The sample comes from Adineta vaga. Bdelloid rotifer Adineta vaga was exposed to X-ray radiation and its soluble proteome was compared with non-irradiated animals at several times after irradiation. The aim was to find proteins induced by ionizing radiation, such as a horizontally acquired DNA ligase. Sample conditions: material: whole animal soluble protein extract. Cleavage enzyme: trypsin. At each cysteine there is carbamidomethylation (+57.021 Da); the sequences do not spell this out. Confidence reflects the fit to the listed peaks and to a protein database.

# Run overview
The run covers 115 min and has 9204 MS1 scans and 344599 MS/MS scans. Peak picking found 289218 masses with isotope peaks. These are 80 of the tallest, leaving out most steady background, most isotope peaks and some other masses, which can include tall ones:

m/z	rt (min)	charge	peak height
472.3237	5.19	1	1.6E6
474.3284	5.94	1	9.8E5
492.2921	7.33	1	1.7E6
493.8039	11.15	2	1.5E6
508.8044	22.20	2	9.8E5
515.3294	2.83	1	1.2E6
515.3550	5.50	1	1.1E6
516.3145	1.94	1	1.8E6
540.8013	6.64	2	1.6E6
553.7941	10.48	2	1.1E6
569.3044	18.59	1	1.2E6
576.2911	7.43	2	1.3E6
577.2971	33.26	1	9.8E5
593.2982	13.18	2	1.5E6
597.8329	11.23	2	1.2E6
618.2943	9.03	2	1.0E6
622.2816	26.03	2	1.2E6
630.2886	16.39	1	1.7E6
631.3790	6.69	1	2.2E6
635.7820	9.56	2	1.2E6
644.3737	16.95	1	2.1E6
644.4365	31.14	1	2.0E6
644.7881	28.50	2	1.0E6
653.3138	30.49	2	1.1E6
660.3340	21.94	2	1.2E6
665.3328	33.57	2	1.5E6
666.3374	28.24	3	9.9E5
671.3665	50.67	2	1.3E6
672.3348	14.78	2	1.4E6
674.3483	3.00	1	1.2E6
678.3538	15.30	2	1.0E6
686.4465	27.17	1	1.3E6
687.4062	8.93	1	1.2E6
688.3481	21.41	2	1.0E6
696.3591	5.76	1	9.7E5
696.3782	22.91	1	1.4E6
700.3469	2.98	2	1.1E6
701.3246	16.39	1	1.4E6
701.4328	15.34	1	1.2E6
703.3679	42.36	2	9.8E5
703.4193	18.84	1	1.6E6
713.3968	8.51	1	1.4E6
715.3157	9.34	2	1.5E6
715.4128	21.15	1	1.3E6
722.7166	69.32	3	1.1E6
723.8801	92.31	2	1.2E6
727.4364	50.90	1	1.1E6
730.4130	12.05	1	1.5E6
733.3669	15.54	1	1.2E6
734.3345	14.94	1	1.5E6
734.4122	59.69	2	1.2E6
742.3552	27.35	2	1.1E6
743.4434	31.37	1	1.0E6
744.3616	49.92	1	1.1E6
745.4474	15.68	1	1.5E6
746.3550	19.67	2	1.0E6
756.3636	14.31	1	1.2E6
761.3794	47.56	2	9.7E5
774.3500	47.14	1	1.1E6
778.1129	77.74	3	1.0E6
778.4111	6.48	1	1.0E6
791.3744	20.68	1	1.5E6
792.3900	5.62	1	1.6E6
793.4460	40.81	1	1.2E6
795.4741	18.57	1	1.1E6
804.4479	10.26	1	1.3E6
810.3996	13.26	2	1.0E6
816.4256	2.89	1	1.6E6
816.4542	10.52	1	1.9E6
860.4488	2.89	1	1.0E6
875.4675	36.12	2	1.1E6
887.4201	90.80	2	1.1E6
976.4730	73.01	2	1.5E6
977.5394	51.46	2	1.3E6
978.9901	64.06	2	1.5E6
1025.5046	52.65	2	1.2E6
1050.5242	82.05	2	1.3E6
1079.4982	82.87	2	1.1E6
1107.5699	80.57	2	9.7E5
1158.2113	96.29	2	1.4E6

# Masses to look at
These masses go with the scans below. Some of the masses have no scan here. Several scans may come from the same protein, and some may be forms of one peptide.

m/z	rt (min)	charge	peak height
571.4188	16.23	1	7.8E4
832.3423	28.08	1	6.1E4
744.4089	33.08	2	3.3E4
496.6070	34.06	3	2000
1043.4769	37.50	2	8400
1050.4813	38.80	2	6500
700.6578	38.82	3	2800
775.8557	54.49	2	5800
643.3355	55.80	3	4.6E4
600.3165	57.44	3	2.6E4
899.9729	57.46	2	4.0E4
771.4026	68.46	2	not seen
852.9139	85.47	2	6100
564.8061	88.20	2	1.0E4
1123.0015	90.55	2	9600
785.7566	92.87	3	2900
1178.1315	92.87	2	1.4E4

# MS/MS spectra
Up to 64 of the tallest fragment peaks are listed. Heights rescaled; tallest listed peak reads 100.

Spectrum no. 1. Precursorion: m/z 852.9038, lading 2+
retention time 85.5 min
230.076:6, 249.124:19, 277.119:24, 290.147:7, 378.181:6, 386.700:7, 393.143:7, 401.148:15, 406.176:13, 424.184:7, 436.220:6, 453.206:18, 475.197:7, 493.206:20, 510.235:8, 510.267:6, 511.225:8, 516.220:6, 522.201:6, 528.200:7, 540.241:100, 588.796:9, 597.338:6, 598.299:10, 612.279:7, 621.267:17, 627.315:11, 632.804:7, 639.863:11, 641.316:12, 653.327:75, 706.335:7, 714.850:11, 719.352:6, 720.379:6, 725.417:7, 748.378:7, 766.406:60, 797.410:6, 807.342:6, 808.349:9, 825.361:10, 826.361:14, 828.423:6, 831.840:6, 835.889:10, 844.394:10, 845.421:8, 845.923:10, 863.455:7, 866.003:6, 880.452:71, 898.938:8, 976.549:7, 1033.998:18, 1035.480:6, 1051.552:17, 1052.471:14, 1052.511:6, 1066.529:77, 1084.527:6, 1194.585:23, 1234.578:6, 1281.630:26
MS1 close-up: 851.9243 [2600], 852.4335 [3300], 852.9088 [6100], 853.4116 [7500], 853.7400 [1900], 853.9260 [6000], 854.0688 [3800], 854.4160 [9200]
Peak annotations:
mz,ion
290.147,y2
453.206,y3
540.241,y4
653.327,y5
766.406,y6
880.452,y7
1066.529,y8
1194.585,y9
1281.630,y10
641.316,y10++
714.850,y11++
277.119,b2
424.184,b3
511.225,b4
825.361,b6
1052.471,b8
588.796,y9-H2O++
632.804,y10-NH3++
706.335,y11-NH3++
406.176,b3-H2O
493.206,b4-H2O
621.267,b5-H2O
807.342,b6-H2O
1234.578,b10-H2O
249.124,a2
844.394,p-NH3++
510.235,internal FFSQ
516.220,internal SQWN
Hits:
1) EFFSQWNLLSYDR	very strong
Source protein: Uncharacterized protein (EDS130_LOCUS7753, A0A813WWT4, Adineta ricciae)

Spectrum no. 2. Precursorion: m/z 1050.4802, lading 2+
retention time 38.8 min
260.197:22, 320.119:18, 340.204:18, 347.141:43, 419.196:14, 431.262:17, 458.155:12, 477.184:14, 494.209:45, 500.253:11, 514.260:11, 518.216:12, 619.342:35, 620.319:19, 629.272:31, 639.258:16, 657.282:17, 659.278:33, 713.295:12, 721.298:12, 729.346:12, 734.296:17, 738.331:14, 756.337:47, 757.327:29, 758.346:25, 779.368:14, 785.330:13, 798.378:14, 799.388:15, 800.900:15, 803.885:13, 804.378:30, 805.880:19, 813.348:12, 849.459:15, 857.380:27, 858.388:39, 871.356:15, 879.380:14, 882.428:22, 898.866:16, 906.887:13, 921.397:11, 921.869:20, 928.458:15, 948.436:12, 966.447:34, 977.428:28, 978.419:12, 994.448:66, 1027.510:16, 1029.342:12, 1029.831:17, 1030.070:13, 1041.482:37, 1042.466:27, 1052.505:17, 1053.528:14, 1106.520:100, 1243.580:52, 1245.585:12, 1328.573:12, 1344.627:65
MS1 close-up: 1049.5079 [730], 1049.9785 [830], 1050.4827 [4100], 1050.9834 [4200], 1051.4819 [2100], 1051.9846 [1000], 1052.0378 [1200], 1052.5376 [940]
Peak annotations:
mz,ion
260.197,y2
431.262,y4
619.342,y6
779.368,y7
1106.520,y10
1243.580,y11
1344.627,y12
803.885,y14++
347.141,b3
494.209,b4
657.282,b5
756.337,b6
857.380,b7
994.448,b8
977.428,b17++
639.258,b5-H2O
738.331,b6-H2O
966.447,a8
1041.482,p-H2O++
Hits:
1) SCVFYVTHPE(me)SCSTGNIK	strong
Source protein: Uncharacterized protein (EDS130_LOCUS7753, A0A813WWT4, Adineta ricciae)

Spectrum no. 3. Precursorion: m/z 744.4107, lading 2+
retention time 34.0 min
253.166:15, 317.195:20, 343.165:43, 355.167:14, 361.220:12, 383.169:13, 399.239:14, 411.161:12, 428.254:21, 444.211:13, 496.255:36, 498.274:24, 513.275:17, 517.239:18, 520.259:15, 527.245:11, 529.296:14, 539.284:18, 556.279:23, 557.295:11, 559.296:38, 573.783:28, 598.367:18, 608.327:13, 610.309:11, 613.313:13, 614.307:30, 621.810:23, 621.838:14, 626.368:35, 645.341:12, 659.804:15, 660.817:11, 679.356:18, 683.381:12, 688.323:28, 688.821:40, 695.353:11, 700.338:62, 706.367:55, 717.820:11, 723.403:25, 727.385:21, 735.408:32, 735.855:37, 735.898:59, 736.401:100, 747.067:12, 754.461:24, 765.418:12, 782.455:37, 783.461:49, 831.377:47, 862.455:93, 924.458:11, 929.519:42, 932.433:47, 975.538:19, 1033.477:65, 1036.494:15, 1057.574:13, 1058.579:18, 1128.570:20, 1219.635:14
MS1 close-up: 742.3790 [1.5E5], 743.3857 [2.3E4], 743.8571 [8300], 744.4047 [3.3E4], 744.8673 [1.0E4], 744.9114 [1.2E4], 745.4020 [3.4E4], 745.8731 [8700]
Peak annotations:
mz,ion
317.195,y3
559.296,y5
706.367,y6
862.455,y8
975.538,y9
399.239,b3
513.275,b4
626.368,b5
683.381,b6
782.455,b7
929.519,b8
1057.574,b9
529.296,b9++
621.838,b11++
679.356,y12-NH3++
253.166,b2-NH3
496.255,b4-NH3
765.418,b7-NH3
613.313,b11-NH3++
598.367,a5
754.461,a7
735.408,p-H2O++
735.898,p-NH3++
736.401,p-NH3++ 13C
Hits:
1) LRENIGVFQNAAR	moderate

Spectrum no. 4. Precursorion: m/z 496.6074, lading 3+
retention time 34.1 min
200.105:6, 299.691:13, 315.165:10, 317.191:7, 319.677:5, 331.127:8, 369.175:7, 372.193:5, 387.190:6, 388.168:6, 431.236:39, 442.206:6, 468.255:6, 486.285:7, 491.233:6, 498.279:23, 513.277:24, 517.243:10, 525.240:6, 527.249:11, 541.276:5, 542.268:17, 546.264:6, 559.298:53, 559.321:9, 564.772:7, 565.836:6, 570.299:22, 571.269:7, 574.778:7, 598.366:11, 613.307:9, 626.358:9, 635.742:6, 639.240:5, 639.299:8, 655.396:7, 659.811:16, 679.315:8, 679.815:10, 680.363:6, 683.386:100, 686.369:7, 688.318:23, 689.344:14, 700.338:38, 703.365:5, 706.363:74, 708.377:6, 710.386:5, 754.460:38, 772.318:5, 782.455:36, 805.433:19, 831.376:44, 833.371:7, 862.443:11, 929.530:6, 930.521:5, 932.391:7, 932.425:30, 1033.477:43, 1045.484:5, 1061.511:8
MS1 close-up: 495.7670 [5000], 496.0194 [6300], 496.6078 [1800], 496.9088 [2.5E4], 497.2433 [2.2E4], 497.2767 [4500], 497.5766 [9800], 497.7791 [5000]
Peak annotations:
mz,ion
317.191,y3
431.236,y4
559.298,y5
706.363,y6
805.433,y7
862.443,y8
513.277,b4
626.358,b5
683.386,b6
782.455,b7
929.530,b8
542.268,y5-NH3
689.344,y6-NH3
598.366,a5
754.460,a7
Hits:
1) LRENIGVFQNAAR	moderate

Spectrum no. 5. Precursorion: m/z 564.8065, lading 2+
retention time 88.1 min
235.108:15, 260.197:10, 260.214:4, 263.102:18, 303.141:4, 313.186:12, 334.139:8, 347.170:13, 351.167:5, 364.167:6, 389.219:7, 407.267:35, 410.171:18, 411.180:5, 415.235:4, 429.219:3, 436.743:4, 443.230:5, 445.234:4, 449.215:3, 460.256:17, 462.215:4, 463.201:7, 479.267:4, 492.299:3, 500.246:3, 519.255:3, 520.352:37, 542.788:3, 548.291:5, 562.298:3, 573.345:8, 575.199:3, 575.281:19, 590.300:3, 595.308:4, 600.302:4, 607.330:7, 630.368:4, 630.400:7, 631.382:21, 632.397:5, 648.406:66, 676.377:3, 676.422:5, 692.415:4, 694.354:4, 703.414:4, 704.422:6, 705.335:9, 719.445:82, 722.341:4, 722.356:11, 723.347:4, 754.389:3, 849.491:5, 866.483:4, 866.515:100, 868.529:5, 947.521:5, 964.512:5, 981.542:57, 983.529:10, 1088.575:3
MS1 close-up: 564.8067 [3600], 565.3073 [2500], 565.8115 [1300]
Peak annotations:
mz,ion
260.197,y2
407.267,y3
520.352,y4
648.406,y5
719.445,y6
866.515,y7
981.542,y8
263.102,b2
410.171,b3
722.356,b6
631.382,y5-NH3
849.491,y7-NH3
463.201,b4-H2O
705.335,b6-NH3
235.108,a2
694.354,a6
313.186,internal AQL
334.139,internal DFA
347.170,internal FAQ
389.219,internal QLF
460.256,internal FAQL
Hits:
1) FDFAQLFLK	very strong
Source protein: Uncharacterized protein (EDS130_LOCUS7753, A0A813WWT4, Adineta ricciae)

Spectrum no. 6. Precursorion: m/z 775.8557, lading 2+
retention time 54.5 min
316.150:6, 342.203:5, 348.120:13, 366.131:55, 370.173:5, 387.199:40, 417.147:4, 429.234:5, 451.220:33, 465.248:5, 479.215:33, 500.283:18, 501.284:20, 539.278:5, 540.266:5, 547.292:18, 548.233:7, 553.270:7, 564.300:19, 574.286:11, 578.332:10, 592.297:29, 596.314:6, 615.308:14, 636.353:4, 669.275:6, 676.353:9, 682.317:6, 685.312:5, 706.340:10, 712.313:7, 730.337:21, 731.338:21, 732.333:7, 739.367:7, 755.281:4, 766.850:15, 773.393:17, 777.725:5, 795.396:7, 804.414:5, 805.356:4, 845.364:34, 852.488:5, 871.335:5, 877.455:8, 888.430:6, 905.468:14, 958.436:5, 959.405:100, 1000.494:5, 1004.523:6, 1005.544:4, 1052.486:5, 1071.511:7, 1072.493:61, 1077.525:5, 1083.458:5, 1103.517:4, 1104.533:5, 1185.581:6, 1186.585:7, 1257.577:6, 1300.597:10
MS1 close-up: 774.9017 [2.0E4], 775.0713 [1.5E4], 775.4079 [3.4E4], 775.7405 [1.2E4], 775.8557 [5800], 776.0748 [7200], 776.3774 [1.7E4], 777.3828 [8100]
Peak annotations:
mz,ion
387.199,y3
500.283,y4
615.308,y5
730.337,y6
845.364,y7
959.405,y8
1072.493,y9
1185.581,y10
1300.597,y11
366.131,b3
479.215,b4
592.297,b5
706.340,b6
370.173,y3-NH3
685.312,y12-H2O++
348.120,b3-H2O
574.286,b5-H2O
451.220,a4
564.300,a5
766.850,p-H2O++
316.150,internal SDL
342.203,internal DLL
429.234,internal SDLL
1186.585,y10 13C
Hits:
1) YSDLLNDDDLPDR	moderate
2) YSDILNDDDLPDR	very weak
The sequence fits with Ile and with Leu.
Source protein: Uncharacterized protein (EDS130_LOCUS7753, A0A813WWT4, Adineta ricciae)

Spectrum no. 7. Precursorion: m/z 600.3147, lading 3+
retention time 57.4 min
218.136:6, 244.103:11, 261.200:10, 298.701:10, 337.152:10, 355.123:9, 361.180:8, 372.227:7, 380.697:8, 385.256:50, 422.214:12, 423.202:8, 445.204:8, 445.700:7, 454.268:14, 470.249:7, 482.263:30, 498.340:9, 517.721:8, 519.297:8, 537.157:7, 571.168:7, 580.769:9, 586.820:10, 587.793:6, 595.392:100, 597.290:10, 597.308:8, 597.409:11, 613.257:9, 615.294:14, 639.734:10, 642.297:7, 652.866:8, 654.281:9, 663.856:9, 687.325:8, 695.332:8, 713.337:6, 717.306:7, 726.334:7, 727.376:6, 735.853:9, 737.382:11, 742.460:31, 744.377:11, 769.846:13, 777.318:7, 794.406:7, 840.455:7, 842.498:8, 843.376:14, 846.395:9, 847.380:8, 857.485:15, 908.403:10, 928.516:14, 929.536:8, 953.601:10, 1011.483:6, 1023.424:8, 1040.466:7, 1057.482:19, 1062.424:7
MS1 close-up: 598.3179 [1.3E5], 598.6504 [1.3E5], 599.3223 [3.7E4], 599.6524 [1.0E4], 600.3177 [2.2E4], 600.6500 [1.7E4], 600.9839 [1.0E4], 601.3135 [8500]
Peak annotations:
mz,ion
385.256,y3
498.340,y4
595.392,y5
742.460,y6
857.485,y7
928.516,y8
615.294,b5
1057.482,b9
840.455,y7-NH3
482.263,b4-H2O
597.290,b5-H2O
726.334,b6-NH3
1040.466,b9-NH3
642.297,b11-H2O++
Hits:
1) EKEIDQQADFPIPIR	very strong
Source protein: Uncharacterized protein (BJG266_LOCUS25827, A0A814LIZ5, Adineta steineri)

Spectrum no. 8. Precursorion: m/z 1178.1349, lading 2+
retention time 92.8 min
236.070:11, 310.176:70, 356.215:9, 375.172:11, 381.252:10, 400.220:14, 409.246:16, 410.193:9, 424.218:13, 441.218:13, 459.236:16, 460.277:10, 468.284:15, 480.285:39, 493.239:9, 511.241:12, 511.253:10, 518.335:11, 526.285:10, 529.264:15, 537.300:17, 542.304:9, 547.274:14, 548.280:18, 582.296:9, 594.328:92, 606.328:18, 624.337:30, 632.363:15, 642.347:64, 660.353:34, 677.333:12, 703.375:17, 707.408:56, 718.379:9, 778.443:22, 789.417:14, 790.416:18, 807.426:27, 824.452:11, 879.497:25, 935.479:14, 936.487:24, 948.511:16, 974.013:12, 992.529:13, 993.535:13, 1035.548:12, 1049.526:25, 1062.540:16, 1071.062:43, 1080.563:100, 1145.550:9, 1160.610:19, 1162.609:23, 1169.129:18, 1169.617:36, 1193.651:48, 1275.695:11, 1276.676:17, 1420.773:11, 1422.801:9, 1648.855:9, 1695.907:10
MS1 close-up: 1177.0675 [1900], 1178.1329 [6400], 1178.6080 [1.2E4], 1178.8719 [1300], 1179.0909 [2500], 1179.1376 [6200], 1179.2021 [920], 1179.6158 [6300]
Peak annotations:
mz,ion
310.176,y2
409.246,y3
480.285,y4
594.328,y5
707.408,y6
778.443,y7
879.497,y8
993.535,y9
1080.563,y10
1193.651,y11
1420.773,y13
1695.907,y15
948.511,y17++
1035.548,y19++
1071.062,y20++
547.274,b6
660.353,b7
807.426,b8
935.479,b9
1049.526,b10
1162.609,b11
1275.695,b12
1648.855,b16
1062.540,y10-H2O
529.264,b6-H2O
642.347,b7-H2O
789.417,b8-H2O
632.363,a7
1169.129,p-H2O++
1169.617,p-NH3++
400.220,internal NTAL
Hits:
1) TIASSSIFQNIISNTALNAVYK	very strong
Source protein: Uncharacterized protein (EDS130_LOCUS7753, A0A813WWT4, Adineta ricciae)

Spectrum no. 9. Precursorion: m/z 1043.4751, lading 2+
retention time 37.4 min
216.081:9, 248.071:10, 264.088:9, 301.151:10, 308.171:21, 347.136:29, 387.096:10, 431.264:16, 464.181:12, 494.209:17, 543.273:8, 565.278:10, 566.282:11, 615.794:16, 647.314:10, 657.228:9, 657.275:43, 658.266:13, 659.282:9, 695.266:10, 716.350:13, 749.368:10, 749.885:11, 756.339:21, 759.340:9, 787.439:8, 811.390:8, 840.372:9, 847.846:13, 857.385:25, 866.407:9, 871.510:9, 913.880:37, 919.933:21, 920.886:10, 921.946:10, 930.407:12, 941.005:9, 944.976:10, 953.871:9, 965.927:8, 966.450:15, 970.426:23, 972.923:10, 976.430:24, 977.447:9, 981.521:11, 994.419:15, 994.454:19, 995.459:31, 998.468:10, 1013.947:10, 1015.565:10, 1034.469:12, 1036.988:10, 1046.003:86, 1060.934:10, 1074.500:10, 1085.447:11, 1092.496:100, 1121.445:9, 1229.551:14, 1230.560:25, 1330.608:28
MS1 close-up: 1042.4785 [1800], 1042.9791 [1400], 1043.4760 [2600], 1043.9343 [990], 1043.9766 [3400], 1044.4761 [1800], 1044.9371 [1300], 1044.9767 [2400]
Compared with scan 2, the neutral mass is about 14.01 Da lighter. The peaks in common include that scan's b3, b4, b5, b6, b7, b8 and y4. Shifted by that mass, divided by the ion's charge: scan 2's b17++ to 970.426, y10 to 1092.496, y11 to 1229.551, y12 to 1330.608.
Peak annotations:
mz,ion
431.264,y4
866.407,y8
995.459,y9
1092.496,y10
1229.551,y11
1330.608,y12
919.933,y16++
248.071,b2
347.136,b3
494.209,b4
657.275,b5
756.339,b6
857.385,b7
994.454,b8
913.880,b16++
970.426,b17++
977.447,y9-H2O
1074.500,y10-H2O
976.430,b8-H2O
847.846,b15-H2O++
966.450,a8
1034.469,p-H2O++
Hits:
1) SCVFYVTHPESCSTGNIK	very strong
Source protein: Uncharacterized protein (EDS130_LOCUS7753, A0A813WWT4, Adineta ricciae)

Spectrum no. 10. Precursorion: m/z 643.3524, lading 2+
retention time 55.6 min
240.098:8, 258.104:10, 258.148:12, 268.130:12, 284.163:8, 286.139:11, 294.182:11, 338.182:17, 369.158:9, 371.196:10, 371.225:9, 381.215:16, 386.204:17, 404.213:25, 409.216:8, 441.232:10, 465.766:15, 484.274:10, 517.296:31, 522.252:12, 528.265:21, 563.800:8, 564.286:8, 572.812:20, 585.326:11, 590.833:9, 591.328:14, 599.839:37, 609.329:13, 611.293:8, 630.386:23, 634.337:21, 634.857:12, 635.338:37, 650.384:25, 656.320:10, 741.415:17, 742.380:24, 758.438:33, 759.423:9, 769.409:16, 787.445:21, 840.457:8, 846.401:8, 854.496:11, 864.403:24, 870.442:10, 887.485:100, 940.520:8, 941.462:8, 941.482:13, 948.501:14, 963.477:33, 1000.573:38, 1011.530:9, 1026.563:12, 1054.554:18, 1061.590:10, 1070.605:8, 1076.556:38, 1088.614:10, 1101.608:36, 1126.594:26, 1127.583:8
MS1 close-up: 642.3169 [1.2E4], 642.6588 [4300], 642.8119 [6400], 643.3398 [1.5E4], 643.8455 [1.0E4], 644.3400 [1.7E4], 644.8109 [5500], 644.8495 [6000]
Peak annotations:
mz,ion
404.213,y3
517.296,y4
630.386,y5
758.438,y6
887.485,y7
1000.573,y8
1101.608,y9
599.839,y10++
286.139,b3
528.265,b5
656.320,b6
769.409,b7
1011.530,b9
386.204,y3-H2O
741.415,y6-NH3
870.442,y7-NH3
590.833,y10-H2O++
591.328,y10-NH3++
268.130,b3-H2O
381.215,b4-H2O
258.148,a3
634.337,p-H2O++
441.232,internal PTIE
484.274,internal IEQL
Hits:
1) SPTIEQLIEQK	very strong
Source protein: Uncharacterized protein (EDS130_LOCUS7753, A0A813WWT4, Adineta ricciae)

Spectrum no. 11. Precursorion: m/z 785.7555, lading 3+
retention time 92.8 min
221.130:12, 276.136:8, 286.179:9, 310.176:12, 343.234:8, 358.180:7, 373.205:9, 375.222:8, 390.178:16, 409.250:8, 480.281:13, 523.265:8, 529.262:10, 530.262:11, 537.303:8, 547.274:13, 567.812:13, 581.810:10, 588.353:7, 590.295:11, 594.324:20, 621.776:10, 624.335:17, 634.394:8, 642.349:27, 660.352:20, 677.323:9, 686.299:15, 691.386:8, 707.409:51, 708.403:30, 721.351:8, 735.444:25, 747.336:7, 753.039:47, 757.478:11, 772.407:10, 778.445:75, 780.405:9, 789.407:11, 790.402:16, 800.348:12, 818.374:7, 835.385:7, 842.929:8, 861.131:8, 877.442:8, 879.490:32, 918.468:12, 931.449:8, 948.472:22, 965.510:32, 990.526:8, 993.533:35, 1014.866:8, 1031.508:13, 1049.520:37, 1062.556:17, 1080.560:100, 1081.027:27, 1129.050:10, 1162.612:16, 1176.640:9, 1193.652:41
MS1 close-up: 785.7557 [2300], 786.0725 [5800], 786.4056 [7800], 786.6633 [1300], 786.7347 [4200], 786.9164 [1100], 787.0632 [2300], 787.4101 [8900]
Same neutral mass as scan 8, in a different charge state and at about the same time. The peaks in common include scan 8's y4, y5, y6, y7, y8, y9, y10 and y11.
Peak annotations:
mz,ion
310.176,y2
409.250,y3
480.281,y4
594.324,y5
707.409,y6
778.445,y7
879.490,y8
993.533,y9
1080.560,y10
1193.652,y11
286.179,b3
373.205,b4
547.274,b6
660.352,b7
1049.520,b10
1162.612,b11
1062.556,y10-H2O
1176.640,y11-NH3
529.262,b6-H2O
642.349,b7-H2O
789.407,b8-H2O
918.468,b9-NH3
1031.508,b10-H2O
276.136,internal FQ
390.178,internal FQN
Hits:
1) TIASSSIFQNIISNTALNAVYK	very strong
Source protein: Uncharacterized protein (EDS130_LOCUS7753, A0A813WWT4, Adineta ricciae)

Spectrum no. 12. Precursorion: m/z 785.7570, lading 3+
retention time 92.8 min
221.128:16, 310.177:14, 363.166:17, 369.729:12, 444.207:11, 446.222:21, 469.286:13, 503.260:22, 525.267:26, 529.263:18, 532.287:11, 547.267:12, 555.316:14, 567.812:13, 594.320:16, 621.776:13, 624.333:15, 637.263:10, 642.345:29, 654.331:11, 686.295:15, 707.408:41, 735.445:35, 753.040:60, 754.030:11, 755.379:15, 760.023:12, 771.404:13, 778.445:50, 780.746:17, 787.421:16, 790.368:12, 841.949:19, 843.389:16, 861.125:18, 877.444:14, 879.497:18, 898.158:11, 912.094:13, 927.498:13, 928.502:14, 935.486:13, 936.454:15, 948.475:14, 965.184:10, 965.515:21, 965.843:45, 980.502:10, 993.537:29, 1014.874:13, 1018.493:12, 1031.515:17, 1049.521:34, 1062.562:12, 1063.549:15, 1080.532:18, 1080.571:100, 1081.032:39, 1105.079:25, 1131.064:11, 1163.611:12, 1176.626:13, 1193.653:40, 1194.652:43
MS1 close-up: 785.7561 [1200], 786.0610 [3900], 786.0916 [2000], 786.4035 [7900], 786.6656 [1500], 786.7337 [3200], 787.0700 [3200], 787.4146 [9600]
The same precursor as scan 11 and at about the same time. Shared peaks include that scan's y2, y5, y6, y7, y8, y9, y10 and y11.
Peak annotations:
mz,ion
310.177,y2
594.320,y5
707.408,y6
778.445,y7
879.497,y8
993.537,y9
1080.571,y10
1193.653,y11
547.267,b6
935.486,b9
1049.521,b10
1062.562,y10-H2O
1063.549,y10-NH3
1176.626,y11-NH3
529.263,b6-H2O
642.345,b7-H2O
1031.515,b10-H2O
503.260,internal IFQN
1194.652,y11 13C
Hits:
1) TIASSSIFQNIISNTALNAVYK	very strong
Source protein: Uncharacterized protein (EDS130_LOCUS7753, A0A813WWT4, Adineta ricciae)

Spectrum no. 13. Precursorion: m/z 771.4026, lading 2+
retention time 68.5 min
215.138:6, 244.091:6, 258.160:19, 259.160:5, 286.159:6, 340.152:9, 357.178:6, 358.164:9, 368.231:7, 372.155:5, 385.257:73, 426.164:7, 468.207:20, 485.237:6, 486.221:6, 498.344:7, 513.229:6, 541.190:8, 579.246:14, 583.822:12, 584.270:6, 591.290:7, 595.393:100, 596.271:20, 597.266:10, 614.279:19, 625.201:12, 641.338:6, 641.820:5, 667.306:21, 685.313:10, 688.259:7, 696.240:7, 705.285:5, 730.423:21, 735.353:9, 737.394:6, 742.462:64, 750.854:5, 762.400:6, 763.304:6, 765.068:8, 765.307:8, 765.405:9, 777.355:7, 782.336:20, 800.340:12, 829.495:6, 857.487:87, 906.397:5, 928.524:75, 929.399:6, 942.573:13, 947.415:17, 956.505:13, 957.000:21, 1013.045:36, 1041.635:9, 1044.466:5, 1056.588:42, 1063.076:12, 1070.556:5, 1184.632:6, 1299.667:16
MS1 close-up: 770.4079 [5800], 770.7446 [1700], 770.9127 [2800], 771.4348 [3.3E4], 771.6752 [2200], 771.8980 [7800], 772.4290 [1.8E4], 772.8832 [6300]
Compared with scan 7, the neutral mass is about 257.13 Da lighter. Recurring here: scan 7's y3, y4, y5, y6, y7 and y8. Moved by the same mass: that scan's b5 to 358.164 (b3 here), b9 to 800.340 (b7 here).
Peak annotations:
mz,ion
385.257,y3
498.344,y4
595.393,y5
742.462,y6
857.487,y7
928.524,y8
1056.588,y9
1184.632,y10
1299.667,y11
358.164,b3
486.221,b4
614.279,b5
685.313,b6
800.340,b7
947.415,b8
1044.466,b9
368.231,y3-NH3
583.822,y10-H2O++
641.338,y11-H2O++
641.820,y11-NH3++
340.152,b3-H2O
468.207,b4-H2O
596.271,b5-H2O
667.306,b6-H2O
782.336,b7-H2O
929.399,b8-H2O
215.138,a2
762.400,p-H2O++
244.091,internal DQ
357.178,internal IDQ
485.237,internal IDQQ
Hits:
1) EIDQQADFPIPIR	very strong
Source protein: Uncharacterized protein (BJG266_LOCUS25827, A0A814LIZ5, Adineta steineri)

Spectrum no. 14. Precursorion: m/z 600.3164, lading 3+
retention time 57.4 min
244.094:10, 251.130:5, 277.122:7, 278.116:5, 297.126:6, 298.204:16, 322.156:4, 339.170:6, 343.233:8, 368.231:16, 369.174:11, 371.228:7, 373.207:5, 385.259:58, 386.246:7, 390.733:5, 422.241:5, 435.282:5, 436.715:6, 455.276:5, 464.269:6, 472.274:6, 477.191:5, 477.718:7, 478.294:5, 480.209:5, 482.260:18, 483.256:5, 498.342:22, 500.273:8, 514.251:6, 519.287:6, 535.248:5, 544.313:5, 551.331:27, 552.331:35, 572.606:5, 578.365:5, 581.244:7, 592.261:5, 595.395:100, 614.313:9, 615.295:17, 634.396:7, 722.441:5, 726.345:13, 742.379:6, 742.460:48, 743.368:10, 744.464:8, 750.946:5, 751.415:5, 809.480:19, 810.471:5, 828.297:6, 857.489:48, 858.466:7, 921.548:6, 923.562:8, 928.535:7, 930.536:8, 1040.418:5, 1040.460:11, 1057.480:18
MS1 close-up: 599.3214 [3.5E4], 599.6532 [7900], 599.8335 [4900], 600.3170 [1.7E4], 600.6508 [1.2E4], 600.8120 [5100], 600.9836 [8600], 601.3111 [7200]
Same precursor as scan 7 and at about the same time. Shared peaks include that scan's b5, b9, y3, y4, y5, y6, y7 and y8.
Peak annotations:
mz,ion
385.259,y3
498.342,y4
595.395,y5
298.204,y5++
742.460,y6
857.489,y7
928.535,y8
500.273,b4
615.295,b5
743.368,b6
1057.480,b9
368.231,y3-NH3
578.365,y5-NH3
369.174,b3-H2O
482.260,b4-H2O
1040.460,b9-NH3
244.094,internal DQ
371.228,internal KEI
Hits:
1) EKEIDQQADFPIPIR	very strong
Source protein: Uncharacterized protein (BJG266_LOCUS25827, A0A814LIZ5, Adineta steineri)

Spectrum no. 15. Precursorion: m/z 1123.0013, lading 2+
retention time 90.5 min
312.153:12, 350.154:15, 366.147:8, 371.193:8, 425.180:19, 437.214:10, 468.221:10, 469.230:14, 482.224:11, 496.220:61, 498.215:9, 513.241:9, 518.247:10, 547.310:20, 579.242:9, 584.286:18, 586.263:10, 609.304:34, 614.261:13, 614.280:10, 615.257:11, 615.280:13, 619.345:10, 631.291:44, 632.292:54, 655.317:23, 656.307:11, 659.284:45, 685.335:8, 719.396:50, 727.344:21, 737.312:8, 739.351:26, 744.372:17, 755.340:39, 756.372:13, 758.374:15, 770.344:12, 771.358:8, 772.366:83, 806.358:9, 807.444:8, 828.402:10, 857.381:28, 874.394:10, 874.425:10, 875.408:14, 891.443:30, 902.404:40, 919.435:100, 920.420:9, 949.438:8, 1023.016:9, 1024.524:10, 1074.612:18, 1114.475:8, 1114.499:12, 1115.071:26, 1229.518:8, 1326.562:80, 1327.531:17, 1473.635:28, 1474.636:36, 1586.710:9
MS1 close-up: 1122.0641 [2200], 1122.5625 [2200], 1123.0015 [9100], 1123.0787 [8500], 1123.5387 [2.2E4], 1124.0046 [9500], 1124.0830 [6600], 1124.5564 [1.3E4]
Peak annotations:
mz,ion
437.214,y3
584.286,y4
655.317,y5
770.344,y6
857.381,y7
1229.518,y10
615.257,y10++
1326.562,y11
1473.635,y12
737.312,y12++
1586.710,y13
496.220,b4
659.284,b5
772.366,b6
919.435,b7
755.340,b6-NH3
902.404,b7-NH3
468.221,a4
631.291,a5
744.372,a6
891.443,a7
1114.475,p-NH3++
425.180,internal YNF
1474.636,y12 13C
Hits:
1) AYNFYLFPENESDAFDFR	very strong
Source protein: Uncharacterized protein (EDS130_LOCUS7753, A0A813WWT4, Adineta ricciae)

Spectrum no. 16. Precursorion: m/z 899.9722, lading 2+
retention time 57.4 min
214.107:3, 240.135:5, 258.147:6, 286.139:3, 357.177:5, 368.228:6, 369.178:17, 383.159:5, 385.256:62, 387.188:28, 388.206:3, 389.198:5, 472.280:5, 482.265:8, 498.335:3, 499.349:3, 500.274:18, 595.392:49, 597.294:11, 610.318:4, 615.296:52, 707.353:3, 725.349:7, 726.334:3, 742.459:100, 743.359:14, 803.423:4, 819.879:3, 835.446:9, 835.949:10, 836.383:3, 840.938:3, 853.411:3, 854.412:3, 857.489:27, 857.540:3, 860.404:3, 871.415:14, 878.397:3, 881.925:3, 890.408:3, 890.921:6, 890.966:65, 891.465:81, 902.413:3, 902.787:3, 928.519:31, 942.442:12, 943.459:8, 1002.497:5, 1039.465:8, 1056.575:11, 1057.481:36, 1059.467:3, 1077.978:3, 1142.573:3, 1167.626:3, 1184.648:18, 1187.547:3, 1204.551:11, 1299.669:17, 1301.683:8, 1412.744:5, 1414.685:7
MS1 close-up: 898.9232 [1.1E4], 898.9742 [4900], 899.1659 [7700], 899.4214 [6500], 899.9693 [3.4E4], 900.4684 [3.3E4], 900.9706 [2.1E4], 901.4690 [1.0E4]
The same neutral mass as scan 14, at another charge and at about the same time. Recurring here: scan 14's b6, b9, y3, y4, y5, y6, y7 and y8.
Peak annotations:
mz,ion
385.256,y3
498.335,y4
595.392,y5
742.459,y6
857.489,y7
928.519,y8
1056.575,y9
1184.648,y10
1299.669,y11
1412.744,y12
835.446,y14++
258.147,b2
387.188,b3
500.274,b4
615.296,b5
743.359,b6
871.415,b7
942.442,b8
1057.481,b9
1204.551,b10
1414.685,b12
368.228,y3-NH3
1167.626,y10-NH3
240.135,b2-H2O
369.178,b3-H2O
482.265,b4-H2O
597.294,b5-H2O
725.349,b6-H2O
726.334,b6-NH3
853.411,b7-H2O
1039.465,b9-H2O
472.280,a4
890.966,p-H2O++
891.465,p-NH3++
357.177,internal IDQ
835.949,y14++ 13C
854.412,b7-H2O 13C
Hits:
1) EKEIDQQADFPIPIR	very strong
Source protein: Uncharacterized protein (BJG266_LOCUS25827, A0A814LIZ5, Adineta steineri)

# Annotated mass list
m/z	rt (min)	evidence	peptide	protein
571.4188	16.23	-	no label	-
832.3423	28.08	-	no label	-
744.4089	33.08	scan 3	LRENIGVFQNAAR (uncertain)	-
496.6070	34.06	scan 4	LRENIGVFQNAAR (uncertain)	-
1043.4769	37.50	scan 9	SCVFYVTHPESCSTGNIK	Uncharacterized protein (A0A813WWT4)
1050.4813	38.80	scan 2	SCVFYVTHPE(me)SCSTGNIK	Uncharacterized protein (A0A813WWT4)
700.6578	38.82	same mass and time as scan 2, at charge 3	SCVFYVTHPE(me)SCSTGNIK	Uncharacterized protein (A0A813WWT4)
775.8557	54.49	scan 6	YSDLLNDDDLPDR (I or L uncertain)	Uncharacterized protein (A0A813WWT4)
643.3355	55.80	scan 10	SPTIEQLIEQK	Uncharacterized protein (A0A813WWT4)
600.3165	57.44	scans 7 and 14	EKEIDQQADFPIPIR	Uncharacterized protein (A0A814LIZ5)
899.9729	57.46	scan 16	EKEIDQQADFPIPIR	Uncharacterized protein (A0A814LIZ5)
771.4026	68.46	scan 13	EIDQQADFPIPIR	Uncharacterized protein (A0A814LIZ5)
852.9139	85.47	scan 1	EFFSQWNLLSYDR	Uncharacterized protein (A0A813WWT4)
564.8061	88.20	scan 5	FDFAQLFLK	Uncharacterized protein (A0A813WWT4)
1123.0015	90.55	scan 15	AYNFYLFPENESDAFDFR	Uncharacterized protein (A0A813WWT4)
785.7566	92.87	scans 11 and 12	TIASSSIFQNIISNTALNAVYK	Uncharacterized protein (A0A813WWT4)
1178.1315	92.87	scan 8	TIASSSIFQNIISNTALNAVYK	Uncharacterized protein (A0A813WWT4)

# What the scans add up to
- Scans 1, 2, 5, 6, 8, 9, 10, 11, 12 and 15: 7 peptides of Uncharacterized protein (EDS130_LOCUS7753, A0A813WWT4, Adineta ricciae). These scans cover residues 84-101, 115-123, 246-267, 347-390 and 493-503 of its 521 residues.
- Scans 7, 13, 14 and 16: 2 peptides of Uncharacterized protein (BJG266_LOCUS25827, A0A814LIZ5, Adineta steineri). These scans cover residues 177-191 of its 206 residues.